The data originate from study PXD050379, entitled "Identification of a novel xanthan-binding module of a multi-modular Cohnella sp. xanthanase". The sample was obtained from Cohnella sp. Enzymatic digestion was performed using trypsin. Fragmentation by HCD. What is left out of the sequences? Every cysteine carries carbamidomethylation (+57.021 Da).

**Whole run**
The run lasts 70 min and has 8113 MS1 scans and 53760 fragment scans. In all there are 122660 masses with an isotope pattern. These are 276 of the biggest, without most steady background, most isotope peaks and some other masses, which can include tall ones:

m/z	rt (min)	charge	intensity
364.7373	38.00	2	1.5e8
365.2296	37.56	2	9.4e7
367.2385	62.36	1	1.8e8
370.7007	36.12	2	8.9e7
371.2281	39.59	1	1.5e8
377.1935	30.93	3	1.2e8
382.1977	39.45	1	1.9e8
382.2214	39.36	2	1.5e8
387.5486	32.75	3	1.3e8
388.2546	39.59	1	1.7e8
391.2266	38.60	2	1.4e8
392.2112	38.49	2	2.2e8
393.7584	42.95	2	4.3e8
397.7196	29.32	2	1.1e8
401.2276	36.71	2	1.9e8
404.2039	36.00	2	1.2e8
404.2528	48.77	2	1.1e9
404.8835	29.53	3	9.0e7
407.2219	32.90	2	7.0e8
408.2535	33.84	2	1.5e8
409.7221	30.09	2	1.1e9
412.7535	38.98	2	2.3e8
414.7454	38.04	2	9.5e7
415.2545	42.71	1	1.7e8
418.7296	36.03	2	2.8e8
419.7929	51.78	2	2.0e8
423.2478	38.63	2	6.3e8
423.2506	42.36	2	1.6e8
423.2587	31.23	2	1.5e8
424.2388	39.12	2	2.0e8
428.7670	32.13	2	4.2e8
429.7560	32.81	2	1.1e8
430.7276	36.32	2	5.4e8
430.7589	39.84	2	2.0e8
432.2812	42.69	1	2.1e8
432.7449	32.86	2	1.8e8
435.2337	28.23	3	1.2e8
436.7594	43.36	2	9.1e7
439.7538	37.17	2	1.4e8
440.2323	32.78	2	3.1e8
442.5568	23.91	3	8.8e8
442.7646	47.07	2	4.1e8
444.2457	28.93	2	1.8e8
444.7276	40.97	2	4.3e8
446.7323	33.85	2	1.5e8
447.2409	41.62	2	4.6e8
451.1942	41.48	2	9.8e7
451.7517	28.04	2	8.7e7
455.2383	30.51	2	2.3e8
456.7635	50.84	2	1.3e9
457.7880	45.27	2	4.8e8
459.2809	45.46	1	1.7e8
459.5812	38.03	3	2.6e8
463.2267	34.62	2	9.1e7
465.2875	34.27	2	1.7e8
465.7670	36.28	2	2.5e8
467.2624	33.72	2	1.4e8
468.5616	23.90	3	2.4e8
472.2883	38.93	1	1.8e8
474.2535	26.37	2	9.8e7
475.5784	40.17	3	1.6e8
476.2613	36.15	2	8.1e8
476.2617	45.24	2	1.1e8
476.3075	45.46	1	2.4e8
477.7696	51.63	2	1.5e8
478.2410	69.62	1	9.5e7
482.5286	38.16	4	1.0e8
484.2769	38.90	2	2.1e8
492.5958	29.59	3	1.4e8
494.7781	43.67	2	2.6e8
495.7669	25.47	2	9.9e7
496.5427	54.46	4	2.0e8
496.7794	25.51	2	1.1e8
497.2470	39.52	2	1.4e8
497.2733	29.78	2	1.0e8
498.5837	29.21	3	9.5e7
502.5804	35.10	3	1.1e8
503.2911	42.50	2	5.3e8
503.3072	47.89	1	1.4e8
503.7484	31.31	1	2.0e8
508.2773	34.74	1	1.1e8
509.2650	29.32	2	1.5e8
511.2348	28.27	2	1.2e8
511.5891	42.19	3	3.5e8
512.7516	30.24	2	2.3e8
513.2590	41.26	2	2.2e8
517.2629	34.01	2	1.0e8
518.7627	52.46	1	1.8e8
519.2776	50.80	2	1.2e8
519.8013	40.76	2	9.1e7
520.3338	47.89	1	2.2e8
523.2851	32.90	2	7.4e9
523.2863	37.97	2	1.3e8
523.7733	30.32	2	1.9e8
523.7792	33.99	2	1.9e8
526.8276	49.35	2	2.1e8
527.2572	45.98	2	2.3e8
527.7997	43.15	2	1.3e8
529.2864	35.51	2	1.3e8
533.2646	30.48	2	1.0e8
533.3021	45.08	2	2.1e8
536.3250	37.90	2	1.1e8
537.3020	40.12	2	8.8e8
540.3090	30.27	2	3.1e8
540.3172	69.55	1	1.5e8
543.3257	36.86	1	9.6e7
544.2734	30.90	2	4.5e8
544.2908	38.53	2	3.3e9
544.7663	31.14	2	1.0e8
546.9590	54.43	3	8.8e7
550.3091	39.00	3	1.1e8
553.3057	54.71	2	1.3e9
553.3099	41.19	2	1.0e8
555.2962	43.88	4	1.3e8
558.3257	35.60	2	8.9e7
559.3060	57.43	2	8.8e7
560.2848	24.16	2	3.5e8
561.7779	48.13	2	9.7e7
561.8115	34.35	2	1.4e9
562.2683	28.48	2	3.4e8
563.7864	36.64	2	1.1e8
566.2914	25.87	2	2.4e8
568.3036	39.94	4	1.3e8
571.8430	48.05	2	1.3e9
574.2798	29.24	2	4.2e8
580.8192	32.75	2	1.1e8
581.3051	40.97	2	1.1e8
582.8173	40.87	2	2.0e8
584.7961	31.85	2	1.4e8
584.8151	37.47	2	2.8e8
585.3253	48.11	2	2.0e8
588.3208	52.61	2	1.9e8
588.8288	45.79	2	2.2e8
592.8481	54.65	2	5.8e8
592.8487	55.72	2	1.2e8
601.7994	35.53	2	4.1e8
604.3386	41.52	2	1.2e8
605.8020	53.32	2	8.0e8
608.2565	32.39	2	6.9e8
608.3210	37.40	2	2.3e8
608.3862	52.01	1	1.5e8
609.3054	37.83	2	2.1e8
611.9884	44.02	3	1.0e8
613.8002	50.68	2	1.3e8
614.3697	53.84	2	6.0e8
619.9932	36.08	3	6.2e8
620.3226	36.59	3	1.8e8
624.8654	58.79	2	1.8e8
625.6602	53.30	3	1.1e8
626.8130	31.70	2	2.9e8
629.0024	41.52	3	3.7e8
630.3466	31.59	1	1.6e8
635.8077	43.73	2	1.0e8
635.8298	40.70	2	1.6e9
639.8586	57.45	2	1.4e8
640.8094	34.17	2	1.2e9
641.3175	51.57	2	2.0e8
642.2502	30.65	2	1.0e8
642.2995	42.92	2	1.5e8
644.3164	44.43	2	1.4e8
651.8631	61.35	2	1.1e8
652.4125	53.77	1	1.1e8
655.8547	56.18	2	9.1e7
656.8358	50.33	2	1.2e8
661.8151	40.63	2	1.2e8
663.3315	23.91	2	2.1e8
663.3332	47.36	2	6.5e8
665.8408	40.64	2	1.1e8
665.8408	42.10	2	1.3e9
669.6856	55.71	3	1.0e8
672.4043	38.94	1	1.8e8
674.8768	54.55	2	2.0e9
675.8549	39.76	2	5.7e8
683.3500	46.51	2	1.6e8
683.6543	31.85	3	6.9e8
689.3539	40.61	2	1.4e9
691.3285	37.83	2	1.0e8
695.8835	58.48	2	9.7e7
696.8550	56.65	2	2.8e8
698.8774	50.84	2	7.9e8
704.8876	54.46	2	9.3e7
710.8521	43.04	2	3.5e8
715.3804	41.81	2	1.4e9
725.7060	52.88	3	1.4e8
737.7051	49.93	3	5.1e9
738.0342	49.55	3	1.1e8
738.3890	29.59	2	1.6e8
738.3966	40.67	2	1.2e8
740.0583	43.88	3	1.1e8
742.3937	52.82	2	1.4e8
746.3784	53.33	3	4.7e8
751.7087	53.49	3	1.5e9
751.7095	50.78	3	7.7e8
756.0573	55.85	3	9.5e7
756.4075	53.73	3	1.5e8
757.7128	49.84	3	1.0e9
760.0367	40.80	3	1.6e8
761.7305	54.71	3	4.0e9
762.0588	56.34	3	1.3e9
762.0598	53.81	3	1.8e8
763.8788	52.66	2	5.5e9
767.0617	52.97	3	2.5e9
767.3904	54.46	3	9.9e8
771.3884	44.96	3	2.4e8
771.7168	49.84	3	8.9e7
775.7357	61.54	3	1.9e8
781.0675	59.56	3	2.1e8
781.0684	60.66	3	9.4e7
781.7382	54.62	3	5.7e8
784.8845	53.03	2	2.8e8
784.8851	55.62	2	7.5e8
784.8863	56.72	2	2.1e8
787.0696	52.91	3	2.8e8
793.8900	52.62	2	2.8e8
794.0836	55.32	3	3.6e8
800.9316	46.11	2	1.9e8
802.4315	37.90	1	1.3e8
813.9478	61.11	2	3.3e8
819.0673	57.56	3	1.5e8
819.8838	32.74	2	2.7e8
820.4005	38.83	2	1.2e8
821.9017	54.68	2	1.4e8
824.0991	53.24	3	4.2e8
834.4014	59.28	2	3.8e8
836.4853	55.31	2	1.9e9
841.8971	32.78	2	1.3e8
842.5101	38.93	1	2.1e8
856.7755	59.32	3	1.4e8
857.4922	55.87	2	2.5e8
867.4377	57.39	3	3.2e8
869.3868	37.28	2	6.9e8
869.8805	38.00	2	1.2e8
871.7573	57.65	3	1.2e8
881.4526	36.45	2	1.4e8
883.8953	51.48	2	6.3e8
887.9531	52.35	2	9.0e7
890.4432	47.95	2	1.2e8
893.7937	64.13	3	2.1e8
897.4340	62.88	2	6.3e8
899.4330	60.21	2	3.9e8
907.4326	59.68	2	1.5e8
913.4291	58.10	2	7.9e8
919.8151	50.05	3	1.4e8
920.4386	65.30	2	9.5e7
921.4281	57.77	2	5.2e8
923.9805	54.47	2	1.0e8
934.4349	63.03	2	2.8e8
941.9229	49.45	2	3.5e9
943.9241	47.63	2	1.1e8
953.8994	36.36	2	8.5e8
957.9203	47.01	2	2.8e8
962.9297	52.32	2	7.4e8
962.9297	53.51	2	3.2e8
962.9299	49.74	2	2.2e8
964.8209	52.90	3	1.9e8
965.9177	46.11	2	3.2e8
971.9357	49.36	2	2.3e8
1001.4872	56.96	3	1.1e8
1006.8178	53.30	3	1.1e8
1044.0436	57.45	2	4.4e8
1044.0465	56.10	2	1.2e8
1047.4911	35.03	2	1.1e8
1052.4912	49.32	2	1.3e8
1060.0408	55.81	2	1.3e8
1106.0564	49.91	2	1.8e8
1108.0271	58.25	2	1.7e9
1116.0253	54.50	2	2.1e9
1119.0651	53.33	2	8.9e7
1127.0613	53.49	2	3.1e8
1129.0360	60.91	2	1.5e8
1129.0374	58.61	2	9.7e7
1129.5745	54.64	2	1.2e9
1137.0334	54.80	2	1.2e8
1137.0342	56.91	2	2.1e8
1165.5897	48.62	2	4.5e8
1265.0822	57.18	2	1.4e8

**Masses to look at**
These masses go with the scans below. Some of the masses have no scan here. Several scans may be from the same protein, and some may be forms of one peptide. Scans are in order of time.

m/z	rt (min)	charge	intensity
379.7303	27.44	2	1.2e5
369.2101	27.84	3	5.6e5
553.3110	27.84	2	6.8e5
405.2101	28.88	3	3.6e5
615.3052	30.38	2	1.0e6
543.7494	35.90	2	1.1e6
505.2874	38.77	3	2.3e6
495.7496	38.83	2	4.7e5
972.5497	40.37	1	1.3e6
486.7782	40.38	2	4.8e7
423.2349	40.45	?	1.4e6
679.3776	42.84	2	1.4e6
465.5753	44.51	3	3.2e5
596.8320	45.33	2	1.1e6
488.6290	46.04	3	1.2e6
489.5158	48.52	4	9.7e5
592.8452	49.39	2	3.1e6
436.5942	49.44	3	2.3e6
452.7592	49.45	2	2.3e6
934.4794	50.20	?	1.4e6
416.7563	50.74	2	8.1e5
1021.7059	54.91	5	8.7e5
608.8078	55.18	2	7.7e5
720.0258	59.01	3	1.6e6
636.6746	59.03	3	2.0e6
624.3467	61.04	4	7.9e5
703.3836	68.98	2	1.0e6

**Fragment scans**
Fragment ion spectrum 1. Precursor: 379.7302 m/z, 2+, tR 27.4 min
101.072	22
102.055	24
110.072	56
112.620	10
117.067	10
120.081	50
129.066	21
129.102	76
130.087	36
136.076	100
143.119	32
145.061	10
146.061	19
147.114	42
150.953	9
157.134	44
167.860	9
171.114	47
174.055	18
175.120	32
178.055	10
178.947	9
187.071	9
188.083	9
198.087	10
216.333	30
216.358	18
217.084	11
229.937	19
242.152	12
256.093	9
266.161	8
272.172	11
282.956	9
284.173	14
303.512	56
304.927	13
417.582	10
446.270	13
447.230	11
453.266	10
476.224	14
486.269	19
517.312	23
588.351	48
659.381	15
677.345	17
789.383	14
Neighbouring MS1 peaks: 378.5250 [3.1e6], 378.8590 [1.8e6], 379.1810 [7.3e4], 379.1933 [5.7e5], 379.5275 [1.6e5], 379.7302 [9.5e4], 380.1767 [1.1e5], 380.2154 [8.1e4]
Best match: VAAATIGR (confidence 85%) / none of these (confidence 15%)
Annotation: 588.351: y6, 171.114: b2, 175.120: y1, 143.119: a2, 517.312: y5, 659.381: y7, 446.270: y4, 242.152: b3

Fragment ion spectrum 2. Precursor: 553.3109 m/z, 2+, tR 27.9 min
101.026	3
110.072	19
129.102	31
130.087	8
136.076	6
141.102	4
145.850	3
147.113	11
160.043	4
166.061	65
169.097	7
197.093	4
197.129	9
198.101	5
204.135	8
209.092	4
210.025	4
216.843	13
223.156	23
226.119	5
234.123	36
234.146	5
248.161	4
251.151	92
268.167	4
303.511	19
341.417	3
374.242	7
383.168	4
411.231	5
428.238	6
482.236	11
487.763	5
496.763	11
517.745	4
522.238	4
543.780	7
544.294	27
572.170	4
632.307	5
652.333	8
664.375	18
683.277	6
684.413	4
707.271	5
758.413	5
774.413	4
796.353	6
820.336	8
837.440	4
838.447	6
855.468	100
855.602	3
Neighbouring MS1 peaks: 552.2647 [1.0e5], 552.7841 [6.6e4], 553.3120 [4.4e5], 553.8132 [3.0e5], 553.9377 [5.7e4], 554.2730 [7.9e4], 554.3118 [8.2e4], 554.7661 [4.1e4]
Best match: IHPGNNVGIGK (confidence 95%)
Annotation: 855.468: y9, 251.151: b2, 129.102: y1-H2O, 223.156: a2, 110.072: Imm-H, 496.763: y10^2, 482.236: int. PGNNV, 147.113: y1, 204.135: y2, 130.087: y1-NH3, 374.242: y4, 428.238: y9^2, 838.447: y9-NH3, 758.413: y8, 383.168: int. PGNN

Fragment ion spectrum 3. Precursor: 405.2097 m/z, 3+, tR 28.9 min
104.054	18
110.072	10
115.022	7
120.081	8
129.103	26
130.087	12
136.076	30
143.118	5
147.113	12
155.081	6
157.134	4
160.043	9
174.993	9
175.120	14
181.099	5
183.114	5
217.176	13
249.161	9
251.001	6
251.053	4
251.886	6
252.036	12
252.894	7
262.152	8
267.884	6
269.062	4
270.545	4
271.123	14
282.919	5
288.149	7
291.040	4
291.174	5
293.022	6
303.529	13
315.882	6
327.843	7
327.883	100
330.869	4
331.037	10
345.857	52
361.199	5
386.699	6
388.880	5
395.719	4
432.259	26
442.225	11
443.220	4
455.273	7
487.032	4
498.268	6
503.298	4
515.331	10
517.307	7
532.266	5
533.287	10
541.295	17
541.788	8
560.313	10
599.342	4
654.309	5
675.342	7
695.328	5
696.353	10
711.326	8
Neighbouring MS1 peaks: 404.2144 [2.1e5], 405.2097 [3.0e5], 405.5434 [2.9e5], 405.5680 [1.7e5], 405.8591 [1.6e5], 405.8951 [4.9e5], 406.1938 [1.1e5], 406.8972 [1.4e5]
Best match: MRPGPN(deam)GAGLSR (confidence 98%)
Annotation: 432.259: y4, 104.054: Imm-M, 175.120: y1, 271.123: b2-NH3, 442.225: b4, 560.313: y6, 711.326: b7, 541.788: y11^2, 262.152: y2, 675.342: y7, 288.149: b2, 386.699: y8^2, 654.309: b6, 503.298: y5

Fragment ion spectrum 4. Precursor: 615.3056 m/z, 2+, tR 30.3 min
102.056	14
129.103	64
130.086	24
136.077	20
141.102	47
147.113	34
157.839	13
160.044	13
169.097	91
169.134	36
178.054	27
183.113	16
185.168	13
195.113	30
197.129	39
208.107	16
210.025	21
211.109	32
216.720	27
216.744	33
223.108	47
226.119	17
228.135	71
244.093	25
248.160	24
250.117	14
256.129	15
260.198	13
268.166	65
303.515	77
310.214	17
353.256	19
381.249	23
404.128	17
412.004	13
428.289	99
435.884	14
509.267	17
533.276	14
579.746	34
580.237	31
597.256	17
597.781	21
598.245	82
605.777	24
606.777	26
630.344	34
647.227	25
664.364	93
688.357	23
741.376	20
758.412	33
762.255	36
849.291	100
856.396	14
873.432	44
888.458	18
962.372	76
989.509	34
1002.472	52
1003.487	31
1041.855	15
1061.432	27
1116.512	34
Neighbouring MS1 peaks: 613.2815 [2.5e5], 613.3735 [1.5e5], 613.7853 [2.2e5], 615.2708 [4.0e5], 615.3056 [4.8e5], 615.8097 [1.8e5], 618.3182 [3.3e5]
Best match: INEDQSDPALK (confidence 99%)
Annotation: 428.289: y4, 228.135: b2, 129.103: y1-H2O, 1002.472: y9, 873.432: y8, 1116.512: y10, 147.113: y1, 630.344: y6, 758.412: y7, 211.109: b2-NH3, 130.086: y1-NH3, 741.376: y7-NH3, 102.056: Imm-E, 856.396: y8-NH3, 260.198: y2

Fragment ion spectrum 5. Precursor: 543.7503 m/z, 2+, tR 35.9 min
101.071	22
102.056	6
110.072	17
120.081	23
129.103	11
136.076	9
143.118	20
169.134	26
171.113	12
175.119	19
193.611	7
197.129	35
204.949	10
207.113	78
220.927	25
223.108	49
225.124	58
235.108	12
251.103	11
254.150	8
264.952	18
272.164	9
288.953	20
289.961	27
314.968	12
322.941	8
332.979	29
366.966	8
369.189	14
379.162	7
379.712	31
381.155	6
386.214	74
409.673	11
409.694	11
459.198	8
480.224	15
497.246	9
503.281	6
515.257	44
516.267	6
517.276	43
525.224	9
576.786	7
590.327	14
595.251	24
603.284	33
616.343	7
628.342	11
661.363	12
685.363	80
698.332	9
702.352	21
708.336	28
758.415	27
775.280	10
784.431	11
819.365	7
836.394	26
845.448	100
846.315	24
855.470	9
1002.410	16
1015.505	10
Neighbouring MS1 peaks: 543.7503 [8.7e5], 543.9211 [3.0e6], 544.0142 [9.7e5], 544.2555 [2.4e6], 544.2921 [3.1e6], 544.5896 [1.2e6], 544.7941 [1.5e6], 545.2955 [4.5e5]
Best match: SYQIDSMSR (confidence 99%)
Annotation: 223.108: a2, 708.336: y6, 836.394: y7, 595.251: y5, 101.071: Imm-Q, 175.119: y1, 480.224: y4, 251.103: b2, 409.694: y7-H2O^2, 136.076: Imm-Y, 819.365: y7-NH3, 379.162: b3

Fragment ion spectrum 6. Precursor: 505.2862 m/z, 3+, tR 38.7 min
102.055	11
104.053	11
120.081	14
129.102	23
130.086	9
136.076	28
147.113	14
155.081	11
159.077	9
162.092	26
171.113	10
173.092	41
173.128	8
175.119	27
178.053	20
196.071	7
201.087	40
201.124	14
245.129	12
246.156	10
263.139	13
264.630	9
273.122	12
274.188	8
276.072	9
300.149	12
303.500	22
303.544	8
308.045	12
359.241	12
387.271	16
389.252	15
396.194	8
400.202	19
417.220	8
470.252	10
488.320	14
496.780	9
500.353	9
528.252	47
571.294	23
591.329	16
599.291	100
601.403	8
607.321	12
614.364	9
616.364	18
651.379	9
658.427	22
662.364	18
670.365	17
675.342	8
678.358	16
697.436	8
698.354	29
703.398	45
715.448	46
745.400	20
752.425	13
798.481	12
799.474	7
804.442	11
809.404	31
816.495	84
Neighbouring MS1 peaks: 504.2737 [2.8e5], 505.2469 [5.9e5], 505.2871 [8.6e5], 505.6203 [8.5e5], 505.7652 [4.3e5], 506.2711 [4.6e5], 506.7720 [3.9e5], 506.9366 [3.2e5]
Best match: RADGQAVTGGTILVR (confidence 99%)
Annotation: 599.291: b6, 816.495: y8, 528.252: b5, 715.448: y7, 698.354: b7, 175.119: y1, 571.294: a6, 658.427: y6, 400.202: b8^2, 670.365: b14^2, 387.271: y3, 201.124: int. VT, 798.481: y8-H2O, 300.149: b6^2, 171.113: int. AV, 264.630: b5^2, 159.077: int. TG, 500.353: y4, 601.403: y5, 173.128: int. VT-CO, 697.436: y7-H2O, 274.188: y2, 799.474: y8-NH3

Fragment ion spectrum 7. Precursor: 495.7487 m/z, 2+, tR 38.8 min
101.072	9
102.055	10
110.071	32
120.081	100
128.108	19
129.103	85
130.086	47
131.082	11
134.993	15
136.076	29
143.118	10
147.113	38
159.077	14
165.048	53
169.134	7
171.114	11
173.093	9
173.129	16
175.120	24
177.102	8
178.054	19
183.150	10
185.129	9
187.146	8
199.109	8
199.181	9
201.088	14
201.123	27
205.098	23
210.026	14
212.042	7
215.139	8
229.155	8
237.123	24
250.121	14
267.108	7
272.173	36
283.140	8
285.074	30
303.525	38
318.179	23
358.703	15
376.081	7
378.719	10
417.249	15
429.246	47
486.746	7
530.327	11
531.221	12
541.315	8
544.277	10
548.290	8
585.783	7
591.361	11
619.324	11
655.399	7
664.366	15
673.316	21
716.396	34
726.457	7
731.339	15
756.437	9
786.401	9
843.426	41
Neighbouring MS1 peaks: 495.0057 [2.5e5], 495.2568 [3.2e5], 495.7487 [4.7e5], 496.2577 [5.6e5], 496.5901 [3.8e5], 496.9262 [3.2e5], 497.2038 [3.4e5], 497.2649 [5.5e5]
Best match: FGLEDPNAK (confidence 99%)
Annotation: 120.081: Imm-F, 129.103: y1-H2O, 429.246: y4, 130.086: y1-NH3, 843.426: y8, 147.113: y1, 201.123: y2-NH3, 318.179: b3, 205.098: b2, 673.316: y6, 102.055: Imm-E, 544.277: y5, 786.401: y7, 283.140: int. PNA, 177.102: a2, 486.746: p-H2O^2

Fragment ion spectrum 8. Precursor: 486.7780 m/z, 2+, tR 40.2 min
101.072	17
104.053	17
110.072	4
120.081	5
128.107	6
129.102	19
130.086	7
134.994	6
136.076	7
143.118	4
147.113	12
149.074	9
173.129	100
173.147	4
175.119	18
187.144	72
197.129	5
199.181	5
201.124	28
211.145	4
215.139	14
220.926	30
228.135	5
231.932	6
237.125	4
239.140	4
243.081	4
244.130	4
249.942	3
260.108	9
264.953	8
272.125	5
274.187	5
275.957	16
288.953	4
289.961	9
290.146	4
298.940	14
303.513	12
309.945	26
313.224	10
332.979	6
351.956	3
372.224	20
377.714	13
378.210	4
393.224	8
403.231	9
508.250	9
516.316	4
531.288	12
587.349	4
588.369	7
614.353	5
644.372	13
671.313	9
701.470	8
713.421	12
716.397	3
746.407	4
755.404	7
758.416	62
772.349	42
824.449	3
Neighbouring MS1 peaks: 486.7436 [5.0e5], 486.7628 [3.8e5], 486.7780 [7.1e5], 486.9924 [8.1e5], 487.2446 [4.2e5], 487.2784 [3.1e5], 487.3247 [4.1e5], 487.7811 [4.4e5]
Best match: TIGNALEVR (confidence 98%)
Annotation: 187.144: a2, 758.416: y7, 175.119: y1, 215.139: b2, 403.231: y3, 274.187: y2, 197.129: b2-H2O, 516.316: y4, 587.349: y5

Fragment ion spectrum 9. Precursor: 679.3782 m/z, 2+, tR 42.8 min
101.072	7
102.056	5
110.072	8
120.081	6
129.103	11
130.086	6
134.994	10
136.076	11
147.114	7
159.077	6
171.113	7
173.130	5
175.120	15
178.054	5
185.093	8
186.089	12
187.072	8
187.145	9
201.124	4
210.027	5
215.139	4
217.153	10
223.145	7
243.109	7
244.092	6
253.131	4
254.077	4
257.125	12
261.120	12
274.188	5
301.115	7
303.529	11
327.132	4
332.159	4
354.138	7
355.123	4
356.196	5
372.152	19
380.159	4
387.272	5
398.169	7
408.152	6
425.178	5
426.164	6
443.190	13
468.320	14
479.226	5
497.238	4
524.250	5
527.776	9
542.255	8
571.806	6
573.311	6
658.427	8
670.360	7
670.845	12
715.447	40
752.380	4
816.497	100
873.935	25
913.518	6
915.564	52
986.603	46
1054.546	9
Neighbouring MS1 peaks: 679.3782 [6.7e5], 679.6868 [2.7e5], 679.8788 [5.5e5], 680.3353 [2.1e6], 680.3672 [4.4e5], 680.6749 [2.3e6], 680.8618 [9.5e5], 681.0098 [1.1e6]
Relative to scan 6, this peptide measures about 156.09 Da lighter. Shared peaks include that scan's y1, y2, y3, y6, y7 and y8. Moved by the same mass: scan 6's b5 to 372.152 (b4 here), b6 to 443.190 (b5 here), b7 to 542.255 (b6 here).
Best match: ADGQAVTGGTILVR (confidence 99%)
Annotation: 816.497: y8, 915.564: y9, 986.603: y10, 715.447: y7, 372.152: b4, 175.120: y1, 443.190: b5, 186.089: int. GQ, 257.125: int. GQA, 187.145: int. TI-CO, 542.255: b6, 187.072: b2, 658.427: y6, 101.072: Imm-Q, 301.115: int. DGQ, 171.113: int. AV, 354.138: b4-H2O, 426.164: b5-NH3, 159.077: a2, 244.092: b3, 274.188: y2, 173.130: int. VT-CO, 425.178: b5-H2O, 524.250: b6-H2O, 356.196: int. GQAV, 387.272: y3, 355.123: b4-NH3, 201.124: int. VT, 215.139: int. TI

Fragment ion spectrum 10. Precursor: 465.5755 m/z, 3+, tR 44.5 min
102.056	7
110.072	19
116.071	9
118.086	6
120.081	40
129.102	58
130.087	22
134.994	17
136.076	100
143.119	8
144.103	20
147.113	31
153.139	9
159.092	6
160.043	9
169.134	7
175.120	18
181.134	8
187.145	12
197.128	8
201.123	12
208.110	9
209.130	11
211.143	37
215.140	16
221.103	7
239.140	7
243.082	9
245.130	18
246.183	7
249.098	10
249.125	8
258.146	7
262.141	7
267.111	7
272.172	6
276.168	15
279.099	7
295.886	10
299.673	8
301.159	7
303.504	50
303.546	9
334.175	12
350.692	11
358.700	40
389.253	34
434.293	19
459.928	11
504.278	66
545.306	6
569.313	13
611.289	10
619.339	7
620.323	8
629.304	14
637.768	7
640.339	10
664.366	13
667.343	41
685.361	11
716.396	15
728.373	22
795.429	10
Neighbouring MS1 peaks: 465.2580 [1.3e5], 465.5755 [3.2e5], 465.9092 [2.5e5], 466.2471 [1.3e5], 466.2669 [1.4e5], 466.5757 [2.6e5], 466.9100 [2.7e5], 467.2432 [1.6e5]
Best match: FSHSLGVYDITR (confidence 90%)
Annotation: 136.076: Imm-Y, 504.278: y4, 667.343: y5, 120.081: Imm-F, 389.253: y3, 728.373: b7, 110.072: Imm-H, 175.120: y1, 276.168: y2, 629.304: b6, 334.175: y5^2, 611.289: b6-H2O, 258.146: int. SLG

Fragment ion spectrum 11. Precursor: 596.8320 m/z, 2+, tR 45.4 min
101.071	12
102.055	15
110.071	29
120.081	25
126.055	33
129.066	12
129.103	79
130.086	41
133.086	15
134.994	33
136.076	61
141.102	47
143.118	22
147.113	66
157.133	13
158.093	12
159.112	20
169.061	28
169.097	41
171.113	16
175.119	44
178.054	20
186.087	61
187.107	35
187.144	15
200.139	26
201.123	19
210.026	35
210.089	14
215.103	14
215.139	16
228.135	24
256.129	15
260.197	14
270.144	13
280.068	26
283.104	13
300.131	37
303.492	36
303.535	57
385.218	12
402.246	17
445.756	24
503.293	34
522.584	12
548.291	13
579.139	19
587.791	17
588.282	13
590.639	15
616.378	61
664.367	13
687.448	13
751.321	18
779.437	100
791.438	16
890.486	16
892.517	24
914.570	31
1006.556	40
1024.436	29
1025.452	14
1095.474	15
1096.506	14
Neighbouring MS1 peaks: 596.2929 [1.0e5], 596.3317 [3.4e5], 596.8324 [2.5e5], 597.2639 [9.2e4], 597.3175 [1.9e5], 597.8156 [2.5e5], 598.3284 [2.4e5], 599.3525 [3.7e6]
Best match: GQNLYLTINR isolated at M+1 (confidence 99%)
Annotation: 779.437: y6, 186.087: b2, 136.076: Imm-Y, 616.378: y5, 175.119: y1, 1006.556: y8, 300.131: b3, 503.293: y4, 169.061: b2-NH3, 892.517: y7, 402.246: y3, 283.104: b3-NH3, 158.093: a2, 385.218: y3-NH3, 101.071: Imm-Q

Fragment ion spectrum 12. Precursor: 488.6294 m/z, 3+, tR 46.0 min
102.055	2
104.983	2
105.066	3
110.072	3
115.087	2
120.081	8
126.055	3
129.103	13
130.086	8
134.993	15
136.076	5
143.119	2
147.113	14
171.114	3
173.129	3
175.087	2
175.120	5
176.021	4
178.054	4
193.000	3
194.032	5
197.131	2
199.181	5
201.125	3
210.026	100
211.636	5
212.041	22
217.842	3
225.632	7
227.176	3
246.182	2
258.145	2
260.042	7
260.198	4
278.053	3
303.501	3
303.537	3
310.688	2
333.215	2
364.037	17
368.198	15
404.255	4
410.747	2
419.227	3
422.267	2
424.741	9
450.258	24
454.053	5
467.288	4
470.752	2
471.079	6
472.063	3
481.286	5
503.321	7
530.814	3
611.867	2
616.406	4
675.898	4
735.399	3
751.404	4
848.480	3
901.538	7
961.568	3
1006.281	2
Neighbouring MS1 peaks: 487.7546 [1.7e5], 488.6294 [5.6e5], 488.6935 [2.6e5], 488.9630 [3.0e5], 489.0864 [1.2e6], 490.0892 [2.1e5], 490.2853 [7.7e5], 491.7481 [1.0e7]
Best match: RVGHIGDLIVASVK (confidence 99%)
Annotation: 450.258: b4, 368.198: b7^2, 147.113: y1, 129.103: y1-H2O, 424.741: b8^2, 130.086: y1-NH3, 503.321: y5, 901.538: y9, 225.632: b4^2, 481.286: b9^2, 404.255: y4, 616.406: y6, 110.072: Imm-H, 735.399: b7, 961.568: b9, 530.814: b10^2, 848.480: b8, 422.267: a4, 333.215: y3, 246.182: y2, 310.688: b6^2, 258.145: int. VAS

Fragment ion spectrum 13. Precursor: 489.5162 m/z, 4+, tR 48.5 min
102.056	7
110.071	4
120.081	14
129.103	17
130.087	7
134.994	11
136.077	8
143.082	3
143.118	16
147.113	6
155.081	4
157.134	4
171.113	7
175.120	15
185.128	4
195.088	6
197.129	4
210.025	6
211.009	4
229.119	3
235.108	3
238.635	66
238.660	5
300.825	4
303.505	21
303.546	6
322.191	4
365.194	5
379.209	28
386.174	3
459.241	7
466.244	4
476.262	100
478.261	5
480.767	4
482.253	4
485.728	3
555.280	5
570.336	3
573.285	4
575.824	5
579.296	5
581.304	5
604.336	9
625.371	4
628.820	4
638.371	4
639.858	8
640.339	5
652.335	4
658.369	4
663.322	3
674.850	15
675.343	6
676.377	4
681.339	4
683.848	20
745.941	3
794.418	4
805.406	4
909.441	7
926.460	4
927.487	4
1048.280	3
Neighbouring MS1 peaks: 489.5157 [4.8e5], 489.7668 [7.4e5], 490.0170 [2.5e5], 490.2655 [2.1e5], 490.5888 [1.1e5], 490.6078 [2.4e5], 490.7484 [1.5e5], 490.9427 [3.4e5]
Best match: GLGHTGGTIDKLESIPGFR (confidence 99%)
Annotation: 476.262: y4, 238.635: y4^2, 379.209: y3, 683.848: b14^2, 143.118: a2, 175.120: y1, 674.850: b14-H2O^2, 120.081: Imm-F, 459.241: y4-NH3, 909.441: b10, 102.056: Imm-E, 171.113: b2, 195.088: int. GH, 675.343: b14-NH3^2, 365.194: b4, 640.339: b13^2, 478.261: y13^3, 575.824: b12^2, 794.418: b9, 658.369: y6-H2O, 805.406: y7, 681.339: b8, 466.244: b5, 676.377: y6, 155.081: int. PG, 322.191: y2, 110.071: Imm-H, 663.322: b8-H2O, 229.119: int. ID

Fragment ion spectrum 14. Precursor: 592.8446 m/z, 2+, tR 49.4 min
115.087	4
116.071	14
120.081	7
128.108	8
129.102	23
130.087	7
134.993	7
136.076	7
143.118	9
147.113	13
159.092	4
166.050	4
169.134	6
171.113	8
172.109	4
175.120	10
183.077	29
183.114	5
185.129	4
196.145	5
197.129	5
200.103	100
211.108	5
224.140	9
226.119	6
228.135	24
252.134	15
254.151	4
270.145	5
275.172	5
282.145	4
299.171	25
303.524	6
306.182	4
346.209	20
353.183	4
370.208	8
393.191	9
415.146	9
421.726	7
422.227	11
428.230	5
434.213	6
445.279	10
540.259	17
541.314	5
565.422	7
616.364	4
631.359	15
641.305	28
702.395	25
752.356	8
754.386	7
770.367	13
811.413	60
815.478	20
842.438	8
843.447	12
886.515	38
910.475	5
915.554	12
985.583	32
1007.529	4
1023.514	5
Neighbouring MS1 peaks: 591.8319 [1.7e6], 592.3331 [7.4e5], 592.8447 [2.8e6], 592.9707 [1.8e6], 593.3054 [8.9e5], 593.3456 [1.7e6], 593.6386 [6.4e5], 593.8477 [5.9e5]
Best match: AQVALAWVAQK (confidence 99%)
Annotation: 200.103: b2, 886.515: y8, 985.583: y9, 183.077: b2-NH3, 299.171: b3, 702.395: y6, 129.102: y1-H2O, 346.209: y3, 815.478: y7, 631.359: y5, 147.113: y1, 445.279: y4, 143.118: int. VA-CO, 171.113: int. VA, 370.208: b4, 130.087: y1-NH3, 275.172: y2, 428.230: int. AWVA, 159.092: Imm-W, 353.183: b4-NH3, 282.145: b3-NH3, 185.129: int. AL, 172.109: a2
Probable co-eluting peptide: INKPSDDPVGLTFSMR, charge 3, m/z 592.97; its peaks: 175.120: y1, 228.135: b2, 393.191: y3, 540.259: y4, 641.305: y5, 770.367: b7, 811.413: y7, 1007.529: y9, 1023.514: b10

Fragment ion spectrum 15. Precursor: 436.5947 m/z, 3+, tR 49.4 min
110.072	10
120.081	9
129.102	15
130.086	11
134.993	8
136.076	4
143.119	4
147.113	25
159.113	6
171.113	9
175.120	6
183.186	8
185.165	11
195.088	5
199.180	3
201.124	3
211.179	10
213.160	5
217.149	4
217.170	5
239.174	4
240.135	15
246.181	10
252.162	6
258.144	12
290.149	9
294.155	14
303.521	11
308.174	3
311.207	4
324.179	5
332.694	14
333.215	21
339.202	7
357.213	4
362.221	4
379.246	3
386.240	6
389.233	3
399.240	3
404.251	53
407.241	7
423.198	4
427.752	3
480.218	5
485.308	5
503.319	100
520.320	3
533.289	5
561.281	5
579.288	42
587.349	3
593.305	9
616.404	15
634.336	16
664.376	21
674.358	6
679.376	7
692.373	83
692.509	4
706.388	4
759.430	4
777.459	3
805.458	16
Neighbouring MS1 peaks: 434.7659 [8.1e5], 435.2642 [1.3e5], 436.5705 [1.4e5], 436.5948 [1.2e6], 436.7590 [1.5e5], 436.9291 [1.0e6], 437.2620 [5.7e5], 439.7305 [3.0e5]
Compared with scan 12, this peptide measures about 156.10 Da lighter. The peaks in common include scan 12's y1, y2, y3, y4, y5 and y6. Moved by the same mass, divided by the ion's charge: scan 12's b4 to 294.155 (b3 here), b7 to 579.288 (b6 here), b7^2 to 290.149 (b6^2 here), b8 to 692.373 (b7 here), b9 to 805.458 (b8 here).
Best match: VGHIGDLIVASVK (confidence 99%)
Annotation: 503.319: y5, 692.373: b7, 404.251: y4, 579.288: b6, 147.113: y1, 333.215: y3, 664.376: a7, 805.458: b8, 129.102: a2, 240.135: int. VAS-H2O, 616.404: y6, 294.155: b3, 258.144: int. VAS, 130.086: y1-NH3, 185.165: int. IV-CO, 246.181: y2, 110.072: Imm-H, 171.113: int. IG, 290.149: b6^2, 407.241: b4, 252.162: y5^2, 674.358: b7-H2O, 386.240: y4-H2O, 213.160: int. IV, 195.088: int. GH, 561.281: b6-H2O, 485.308: y5-H2O, 423.198: int. HIGD, 357.213: int. VASV, 143.119: int. IG-CO, 379.246: a4, 308.174: int. GHI, 777.459: a8, 389.233: b4-H2O

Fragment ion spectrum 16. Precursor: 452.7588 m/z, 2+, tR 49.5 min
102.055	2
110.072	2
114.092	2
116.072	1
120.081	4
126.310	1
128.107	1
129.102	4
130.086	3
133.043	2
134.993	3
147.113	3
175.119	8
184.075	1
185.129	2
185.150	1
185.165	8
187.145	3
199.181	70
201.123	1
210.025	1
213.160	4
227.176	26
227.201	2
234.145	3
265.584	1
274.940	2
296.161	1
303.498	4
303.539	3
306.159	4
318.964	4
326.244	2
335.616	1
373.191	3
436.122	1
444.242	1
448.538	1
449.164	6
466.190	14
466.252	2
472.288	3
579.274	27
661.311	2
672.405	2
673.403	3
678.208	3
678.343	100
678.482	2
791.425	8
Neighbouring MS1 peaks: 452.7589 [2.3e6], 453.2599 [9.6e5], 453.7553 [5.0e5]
Best match: LIVICMR (confidence 99%)
Annotation: 678.343: y5, 199.181: a2, 579.274: y4, 227.176: b2, 466.190: y3, 791.425: y6, 185.165: int. IV-CO, 175.119: y1, 449.164: y3-NH3, 213.160: int. IV, 306.159: y2, 373.191: int. VIC, 326.244: b3, 133.043: Imm-C(cam), 661.311: y5-NH3, 444.242: p-NH3^2

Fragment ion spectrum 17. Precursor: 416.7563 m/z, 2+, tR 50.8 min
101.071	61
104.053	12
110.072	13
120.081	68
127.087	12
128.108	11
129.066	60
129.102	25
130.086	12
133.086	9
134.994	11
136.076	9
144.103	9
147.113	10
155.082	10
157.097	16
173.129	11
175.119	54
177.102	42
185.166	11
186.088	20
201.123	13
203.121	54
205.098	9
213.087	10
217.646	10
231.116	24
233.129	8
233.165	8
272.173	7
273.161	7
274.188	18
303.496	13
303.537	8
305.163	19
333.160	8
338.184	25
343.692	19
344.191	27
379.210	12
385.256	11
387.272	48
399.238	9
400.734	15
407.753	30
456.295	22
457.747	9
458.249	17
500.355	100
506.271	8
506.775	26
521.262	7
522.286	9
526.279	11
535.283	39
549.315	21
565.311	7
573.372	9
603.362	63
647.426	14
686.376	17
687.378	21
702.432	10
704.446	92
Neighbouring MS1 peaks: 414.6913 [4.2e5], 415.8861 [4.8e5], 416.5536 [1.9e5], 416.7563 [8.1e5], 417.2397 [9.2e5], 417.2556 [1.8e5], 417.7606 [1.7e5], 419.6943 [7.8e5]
Best match: GAGFLLVR (confidence 99%)
Annotation: 500.355: y4, 704.446: y6, 120.081: Imm-F, 101.071: a2, 129.066: b2, 175.119: y1, 387.272: y3, 177.102: int. GF-CO, 407.753: p-H2O^2, 186.088: b3, 305.163: a4, 274.188: y2, 647.426: y5, 205.098: int. GF, 333.160: b4
Probable co-eluting peptide: MVFAIPR, charge 2, m/z 417.24; its peaks: 231.116: b2, 272.173: y2, 385.256: y3, 456.295: y4, 603.362: y5, 702.432: y6

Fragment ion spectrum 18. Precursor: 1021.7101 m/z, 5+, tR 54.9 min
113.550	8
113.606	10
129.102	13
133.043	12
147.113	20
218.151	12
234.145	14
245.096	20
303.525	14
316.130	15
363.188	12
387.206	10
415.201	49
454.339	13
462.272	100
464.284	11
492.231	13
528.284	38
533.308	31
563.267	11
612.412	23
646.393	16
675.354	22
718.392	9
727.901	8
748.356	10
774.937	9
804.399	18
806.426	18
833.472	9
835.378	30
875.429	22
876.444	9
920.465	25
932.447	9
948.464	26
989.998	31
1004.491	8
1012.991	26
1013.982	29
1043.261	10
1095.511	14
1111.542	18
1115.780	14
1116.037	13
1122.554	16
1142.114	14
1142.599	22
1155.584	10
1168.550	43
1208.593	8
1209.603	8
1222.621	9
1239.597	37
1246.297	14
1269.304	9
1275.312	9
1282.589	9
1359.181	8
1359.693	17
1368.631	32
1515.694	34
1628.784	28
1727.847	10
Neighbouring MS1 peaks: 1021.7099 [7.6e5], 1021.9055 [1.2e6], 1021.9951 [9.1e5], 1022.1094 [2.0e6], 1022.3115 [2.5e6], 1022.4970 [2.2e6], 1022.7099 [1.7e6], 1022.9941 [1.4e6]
Best match: not identified

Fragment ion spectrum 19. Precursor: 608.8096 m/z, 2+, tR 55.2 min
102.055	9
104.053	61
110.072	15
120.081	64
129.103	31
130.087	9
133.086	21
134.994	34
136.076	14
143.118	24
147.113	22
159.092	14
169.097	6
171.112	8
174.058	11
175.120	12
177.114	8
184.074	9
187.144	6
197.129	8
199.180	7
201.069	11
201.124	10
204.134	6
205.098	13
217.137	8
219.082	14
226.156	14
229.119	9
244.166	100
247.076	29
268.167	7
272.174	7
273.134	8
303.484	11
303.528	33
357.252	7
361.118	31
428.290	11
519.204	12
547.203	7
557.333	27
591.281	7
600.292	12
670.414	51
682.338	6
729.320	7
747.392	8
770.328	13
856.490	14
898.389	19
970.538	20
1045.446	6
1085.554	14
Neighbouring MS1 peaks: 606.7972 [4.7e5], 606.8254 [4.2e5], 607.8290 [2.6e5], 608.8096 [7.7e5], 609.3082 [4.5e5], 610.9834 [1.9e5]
Best match: MDNWLEALPK (confidence 99%)
Annotation: 244.166: y2, 104.053: Imm-M, 670.414: y6, 129.103: y1-H2O, 361.118: b3, 247.076: b2, 557.333: y5, 147.113: y1, 970.538: y8, 219.082: a2, 856.490: y7, 1085.554: y9, 226.156: y2-H2O, 159.092: Imm-W, 519.204: a4, 600.292: p-NH3^2, 428.290: y4, 130.087: y1-NH3, 102.055: Imm-E, 357.252: y3, 547.203: b4

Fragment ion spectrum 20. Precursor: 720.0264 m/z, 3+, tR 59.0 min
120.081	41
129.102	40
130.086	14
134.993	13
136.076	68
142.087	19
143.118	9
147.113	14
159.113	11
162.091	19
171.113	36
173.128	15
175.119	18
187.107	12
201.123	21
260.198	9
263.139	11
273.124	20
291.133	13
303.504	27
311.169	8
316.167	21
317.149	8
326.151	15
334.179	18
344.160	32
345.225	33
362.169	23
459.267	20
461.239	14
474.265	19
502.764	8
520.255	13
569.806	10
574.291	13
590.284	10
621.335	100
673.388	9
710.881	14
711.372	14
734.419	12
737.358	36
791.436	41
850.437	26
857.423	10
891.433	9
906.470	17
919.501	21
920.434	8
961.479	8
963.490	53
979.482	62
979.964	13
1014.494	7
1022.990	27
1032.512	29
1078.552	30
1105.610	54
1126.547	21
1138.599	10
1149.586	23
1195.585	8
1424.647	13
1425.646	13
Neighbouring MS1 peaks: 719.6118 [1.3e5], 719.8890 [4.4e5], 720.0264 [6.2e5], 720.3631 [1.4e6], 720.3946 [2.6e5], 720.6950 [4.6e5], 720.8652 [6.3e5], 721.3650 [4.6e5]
Best match: ISVYDHGFLYGDGIFEGIR (confidence 99%)
Annotation: 621.335: y5, 136.076: Imm-Y, 979.482: y17^2, 963.490: y9, 120.081: Imm-F, 791.436: y7, 171.113: int. GI, 345.225: y3, 1032.512: b9, 1022.990: y18^2, 201.123: b2, 1126.547: y10, 474.265: y4, 175.119: y1, 906.470: y8, 173.128: a2, 1425.646: b13 iso1, 1424.647: b13, 734.419: y6, 187.107: int. SV, 159.113: int. SV-CO, 263.139: int. VY, 143.118: int. GI-CO, 311.169: y5^2, 1195.585: b10, 1014.494: b9-H2O

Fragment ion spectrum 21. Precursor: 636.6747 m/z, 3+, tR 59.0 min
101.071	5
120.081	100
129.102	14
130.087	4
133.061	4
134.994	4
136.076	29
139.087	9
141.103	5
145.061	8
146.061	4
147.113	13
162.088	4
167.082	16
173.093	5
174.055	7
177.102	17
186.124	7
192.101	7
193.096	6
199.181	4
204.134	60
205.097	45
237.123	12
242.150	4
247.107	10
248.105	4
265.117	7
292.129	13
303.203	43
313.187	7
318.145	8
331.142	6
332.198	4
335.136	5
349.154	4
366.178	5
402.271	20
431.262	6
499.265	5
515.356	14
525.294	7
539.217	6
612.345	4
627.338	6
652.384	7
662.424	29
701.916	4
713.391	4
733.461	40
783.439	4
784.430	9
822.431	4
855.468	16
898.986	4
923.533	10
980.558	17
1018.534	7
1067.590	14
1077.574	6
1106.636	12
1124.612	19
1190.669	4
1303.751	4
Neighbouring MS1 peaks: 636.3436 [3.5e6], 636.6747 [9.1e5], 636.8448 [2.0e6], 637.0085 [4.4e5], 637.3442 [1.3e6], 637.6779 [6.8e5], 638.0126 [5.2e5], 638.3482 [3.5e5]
Best match: YTALQLAQYAATLASHGK isolated at M+1 (confidence 98%)
Annotation: 204.134: y2, 136.076: Imm-Y, 855.468: y9, 129.102: y1-H2O, 147.113: y1, 237.123: a2, 247.107: b2-H2O, 784.430: y8, 318.145: b3-H2O, 313.187: int. ALQ, 1018.534: y10, 265.117: b2, 186.124: y2-H2O, 499.265: y5, 101.071: Imm-Q, 713.391: y7, 130.087: y1-NH3, 612.345: y6

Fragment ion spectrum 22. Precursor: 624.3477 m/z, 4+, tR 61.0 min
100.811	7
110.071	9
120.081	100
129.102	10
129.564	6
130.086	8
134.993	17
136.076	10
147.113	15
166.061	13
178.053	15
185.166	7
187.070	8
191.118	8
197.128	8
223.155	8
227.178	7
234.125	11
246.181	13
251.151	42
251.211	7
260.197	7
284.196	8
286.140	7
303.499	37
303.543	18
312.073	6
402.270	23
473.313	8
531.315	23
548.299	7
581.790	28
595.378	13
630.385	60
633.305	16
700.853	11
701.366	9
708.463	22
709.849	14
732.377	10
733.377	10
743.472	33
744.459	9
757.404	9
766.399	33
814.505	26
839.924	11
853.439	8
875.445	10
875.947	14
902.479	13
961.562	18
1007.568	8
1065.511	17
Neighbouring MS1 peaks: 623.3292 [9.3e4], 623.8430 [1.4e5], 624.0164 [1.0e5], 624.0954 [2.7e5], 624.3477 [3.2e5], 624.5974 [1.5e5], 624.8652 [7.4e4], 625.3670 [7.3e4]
Best match: IHPGNNVGIGKDDTLFALVEGVVK isolated at M+2 (confidence 99%)
Annotation: 120.081: Imm-F, 630.385: y6, 251.151: b2, 743.472: y7, 766.399: b15^2, 814.505: y8, 402.270: y4, 531.315: y5, 961.562: y9, 633.305: b6, 147.113: y1, 875.947: b17^2 iso1, 709.849: b14^2, 246.181: y2, 902.479: b9, 700.853: b14-H2O^2, 839.924: b16^2, 733.377: b7 iso1, 129.102: y1-H2O, 875.445: b17^2, 732.377: b7, 110.071: Imm-H, 757.404: b15-H2O^2, 187.070: int. EG, 284.196: int. ALV, 223.155: a2, 130.086: y1-NH3, 286.140: int. VEG

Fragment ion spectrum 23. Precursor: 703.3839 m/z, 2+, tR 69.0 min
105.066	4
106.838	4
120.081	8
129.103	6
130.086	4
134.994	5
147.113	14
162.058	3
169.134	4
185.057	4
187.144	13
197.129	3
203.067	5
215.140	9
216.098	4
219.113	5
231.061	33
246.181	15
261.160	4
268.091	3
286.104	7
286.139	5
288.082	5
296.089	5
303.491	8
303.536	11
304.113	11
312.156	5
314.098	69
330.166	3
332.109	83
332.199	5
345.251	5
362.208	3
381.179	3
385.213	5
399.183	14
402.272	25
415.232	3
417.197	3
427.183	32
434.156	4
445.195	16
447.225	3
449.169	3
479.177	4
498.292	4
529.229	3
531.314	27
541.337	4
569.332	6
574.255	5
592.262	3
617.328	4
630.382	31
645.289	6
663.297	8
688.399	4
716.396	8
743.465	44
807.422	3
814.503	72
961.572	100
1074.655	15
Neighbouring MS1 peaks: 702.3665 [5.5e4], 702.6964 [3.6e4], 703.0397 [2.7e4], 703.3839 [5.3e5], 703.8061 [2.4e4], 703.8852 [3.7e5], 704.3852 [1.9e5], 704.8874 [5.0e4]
Best match: DDTLFALVEGVVK (confidence 99%)
Annotation: 961.572: y9, 332.109: b3, 814.503: y8, 314.098: b3-H2O, 743.465: y7, 231.061: b2, 427.183: b4-H2O, 630.382: y6, 531.314: y5, 402.272: y4, 445.195: b4, 1074.655: y10, 246.181: y2, 147.113: y1, 187.144: int. TL-CO, 304.113: a3, 215.140: int. TL, 120.081: Imm-F, 663.297: b6, 645.289: b6-H2O, 129.103: y1-H2O, 312.156: int. DTL-H2O, 203.067: a2, 219.113: int. FA, 286.139: int. VEG, 332.199: int. LFA, 574.255: b5-H2O, 345.251: y3, 261.160: int. LF, 130.086: y1-NH3, 417.197: a4, 197.129: int. TL-H2O, 362.208: int. TLF, 330.166: int. DTL, 592.262: b5

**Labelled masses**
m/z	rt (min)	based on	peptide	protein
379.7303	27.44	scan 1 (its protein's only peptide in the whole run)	VAAATIGR	spoVAD (rests on one peptide)
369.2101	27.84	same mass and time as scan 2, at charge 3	IHPGNNVGIGK	rpmA
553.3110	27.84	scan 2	IHPGNNVGIGK	rpmA
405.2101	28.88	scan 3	MRPGPN(deam)GAGLSR	Aldo/keto reductase (A0ABT6TTW1)
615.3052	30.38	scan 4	INEDQSDPALK	Penicillin-binding transpeptidase domain-containing protein (A0ABT6TBN9)
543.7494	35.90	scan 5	SYQIDSMSR	Penicillin-binding transpeptidase domain-containing protein (A0ABT6TBN9)
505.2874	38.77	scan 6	RADGQAVTGGTILVR	rpmA
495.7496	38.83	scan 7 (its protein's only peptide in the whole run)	FGLEDPNAK	Extracellular solute-binding protein (A0ABT6TP71) (rests on one peptide)
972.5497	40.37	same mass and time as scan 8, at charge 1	TIGNALEVR	Pyrimidine-nucleoside phosphorylase (A0ABT6THU9)
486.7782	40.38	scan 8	TIGNALEVR	Pyrimidine-nucleoside phosphorylase (A0ABT6THU9)
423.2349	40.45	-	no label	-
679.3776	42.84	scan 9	ADGQAVTGGTILVR	rpmA
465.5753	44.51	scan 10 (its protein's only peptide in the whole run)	FSHSLGVYDITR	HD domain-containing protein (A0ABT6TTC7) (rests on one peptide)
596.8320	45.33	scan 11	GQNLYLTINR isolated at M+1	Penicillin-binding transpeptidase domain-containing protein (A0ABT6TBN9)
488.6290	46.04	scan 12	RVGHIGDLIVASVK	rplN
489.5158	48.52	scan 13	GLGHTGGTIDKLESIPGFR	Pyrimidine-nucleoside phosphorylase (A0ABT6THU9)
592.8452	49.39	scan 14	AQVALAWVAQK	Aldo/keto reductase (A0ABT6TTW1)
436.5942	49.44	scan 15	VGHIGDLIVASVK	rplN
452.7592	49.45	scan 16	LIVICMR	add
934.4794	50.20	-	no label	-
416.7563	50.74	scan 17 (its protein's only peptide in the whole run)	GAGFLLVR	Cysteine desulfurase family protein (A0ABT6TLA1) (rests on one peptide)
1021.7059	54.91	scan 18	no label	-
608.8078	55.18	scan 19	MDNWLEALPK	add
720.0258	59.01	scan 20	ISVYDHGFLYGDGIFEGIR	ilvE
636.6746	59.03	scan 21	YTALQLAQYAATLASHGK isolated at M+1	Penicillin-binding transpeptidase domain-containing protein (A0ABT6TBN9)
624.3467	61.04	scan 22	IHPGNNVGIGKDDTLFALVEGVVK isolated at M+2	rpmA
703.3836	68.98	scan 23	DDTLFALVEGVVK	rpmA

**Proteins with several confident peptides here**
- Scans 2, 6, 9, 22 and 23: 5 peptides of Large ribosomal subunit protein bL27 (rpmA, A0ABT6TE52, Cohnella hashimotonis). These scans cover residues 33-47 and 53-76 of its 102 residues.
- Scans 3 and 14: 2 peptides of Aldo/keto reductase (KB449_34840, A0ABT6TTW1, Cohnella hashimotonis). These scans cover residues 93-104 and 268-278 of its 325 residues.
- Scans 4, 5, 11 and 21: 4 peptides of Penicillin-binding transpeptidase domain-containing protein (KB449_04740, A0ABT6TBN9, Cohnella hashimotonis). These scans cover residues 212-222, 250-258, 271-280 and 519-536 of its 682 residues.
- Scans 8 and 13: 2 peptides of Pyrimidine-nucleoside phosphorylase (KB449_10610, A0ABT6THU9, Cohnella hashimotonis). These scans cover residues 113-131 and 246-254 of its 435 residues.
- Scans 12 and 15: 2 peptides of Large ribosomal subunit protein uL14 (rplN, A0ABT6T9S1, Cohnella hashimotonis). These scans cover residues 31-44 of its 122 residues.
- Scans 16 and 19: 2 peptides of adenosine deaminase (add, A0ABT6TEQ9, Cohnella hashimotonis). These scans cover residues 1-10 and 137-143 of its 347 residues.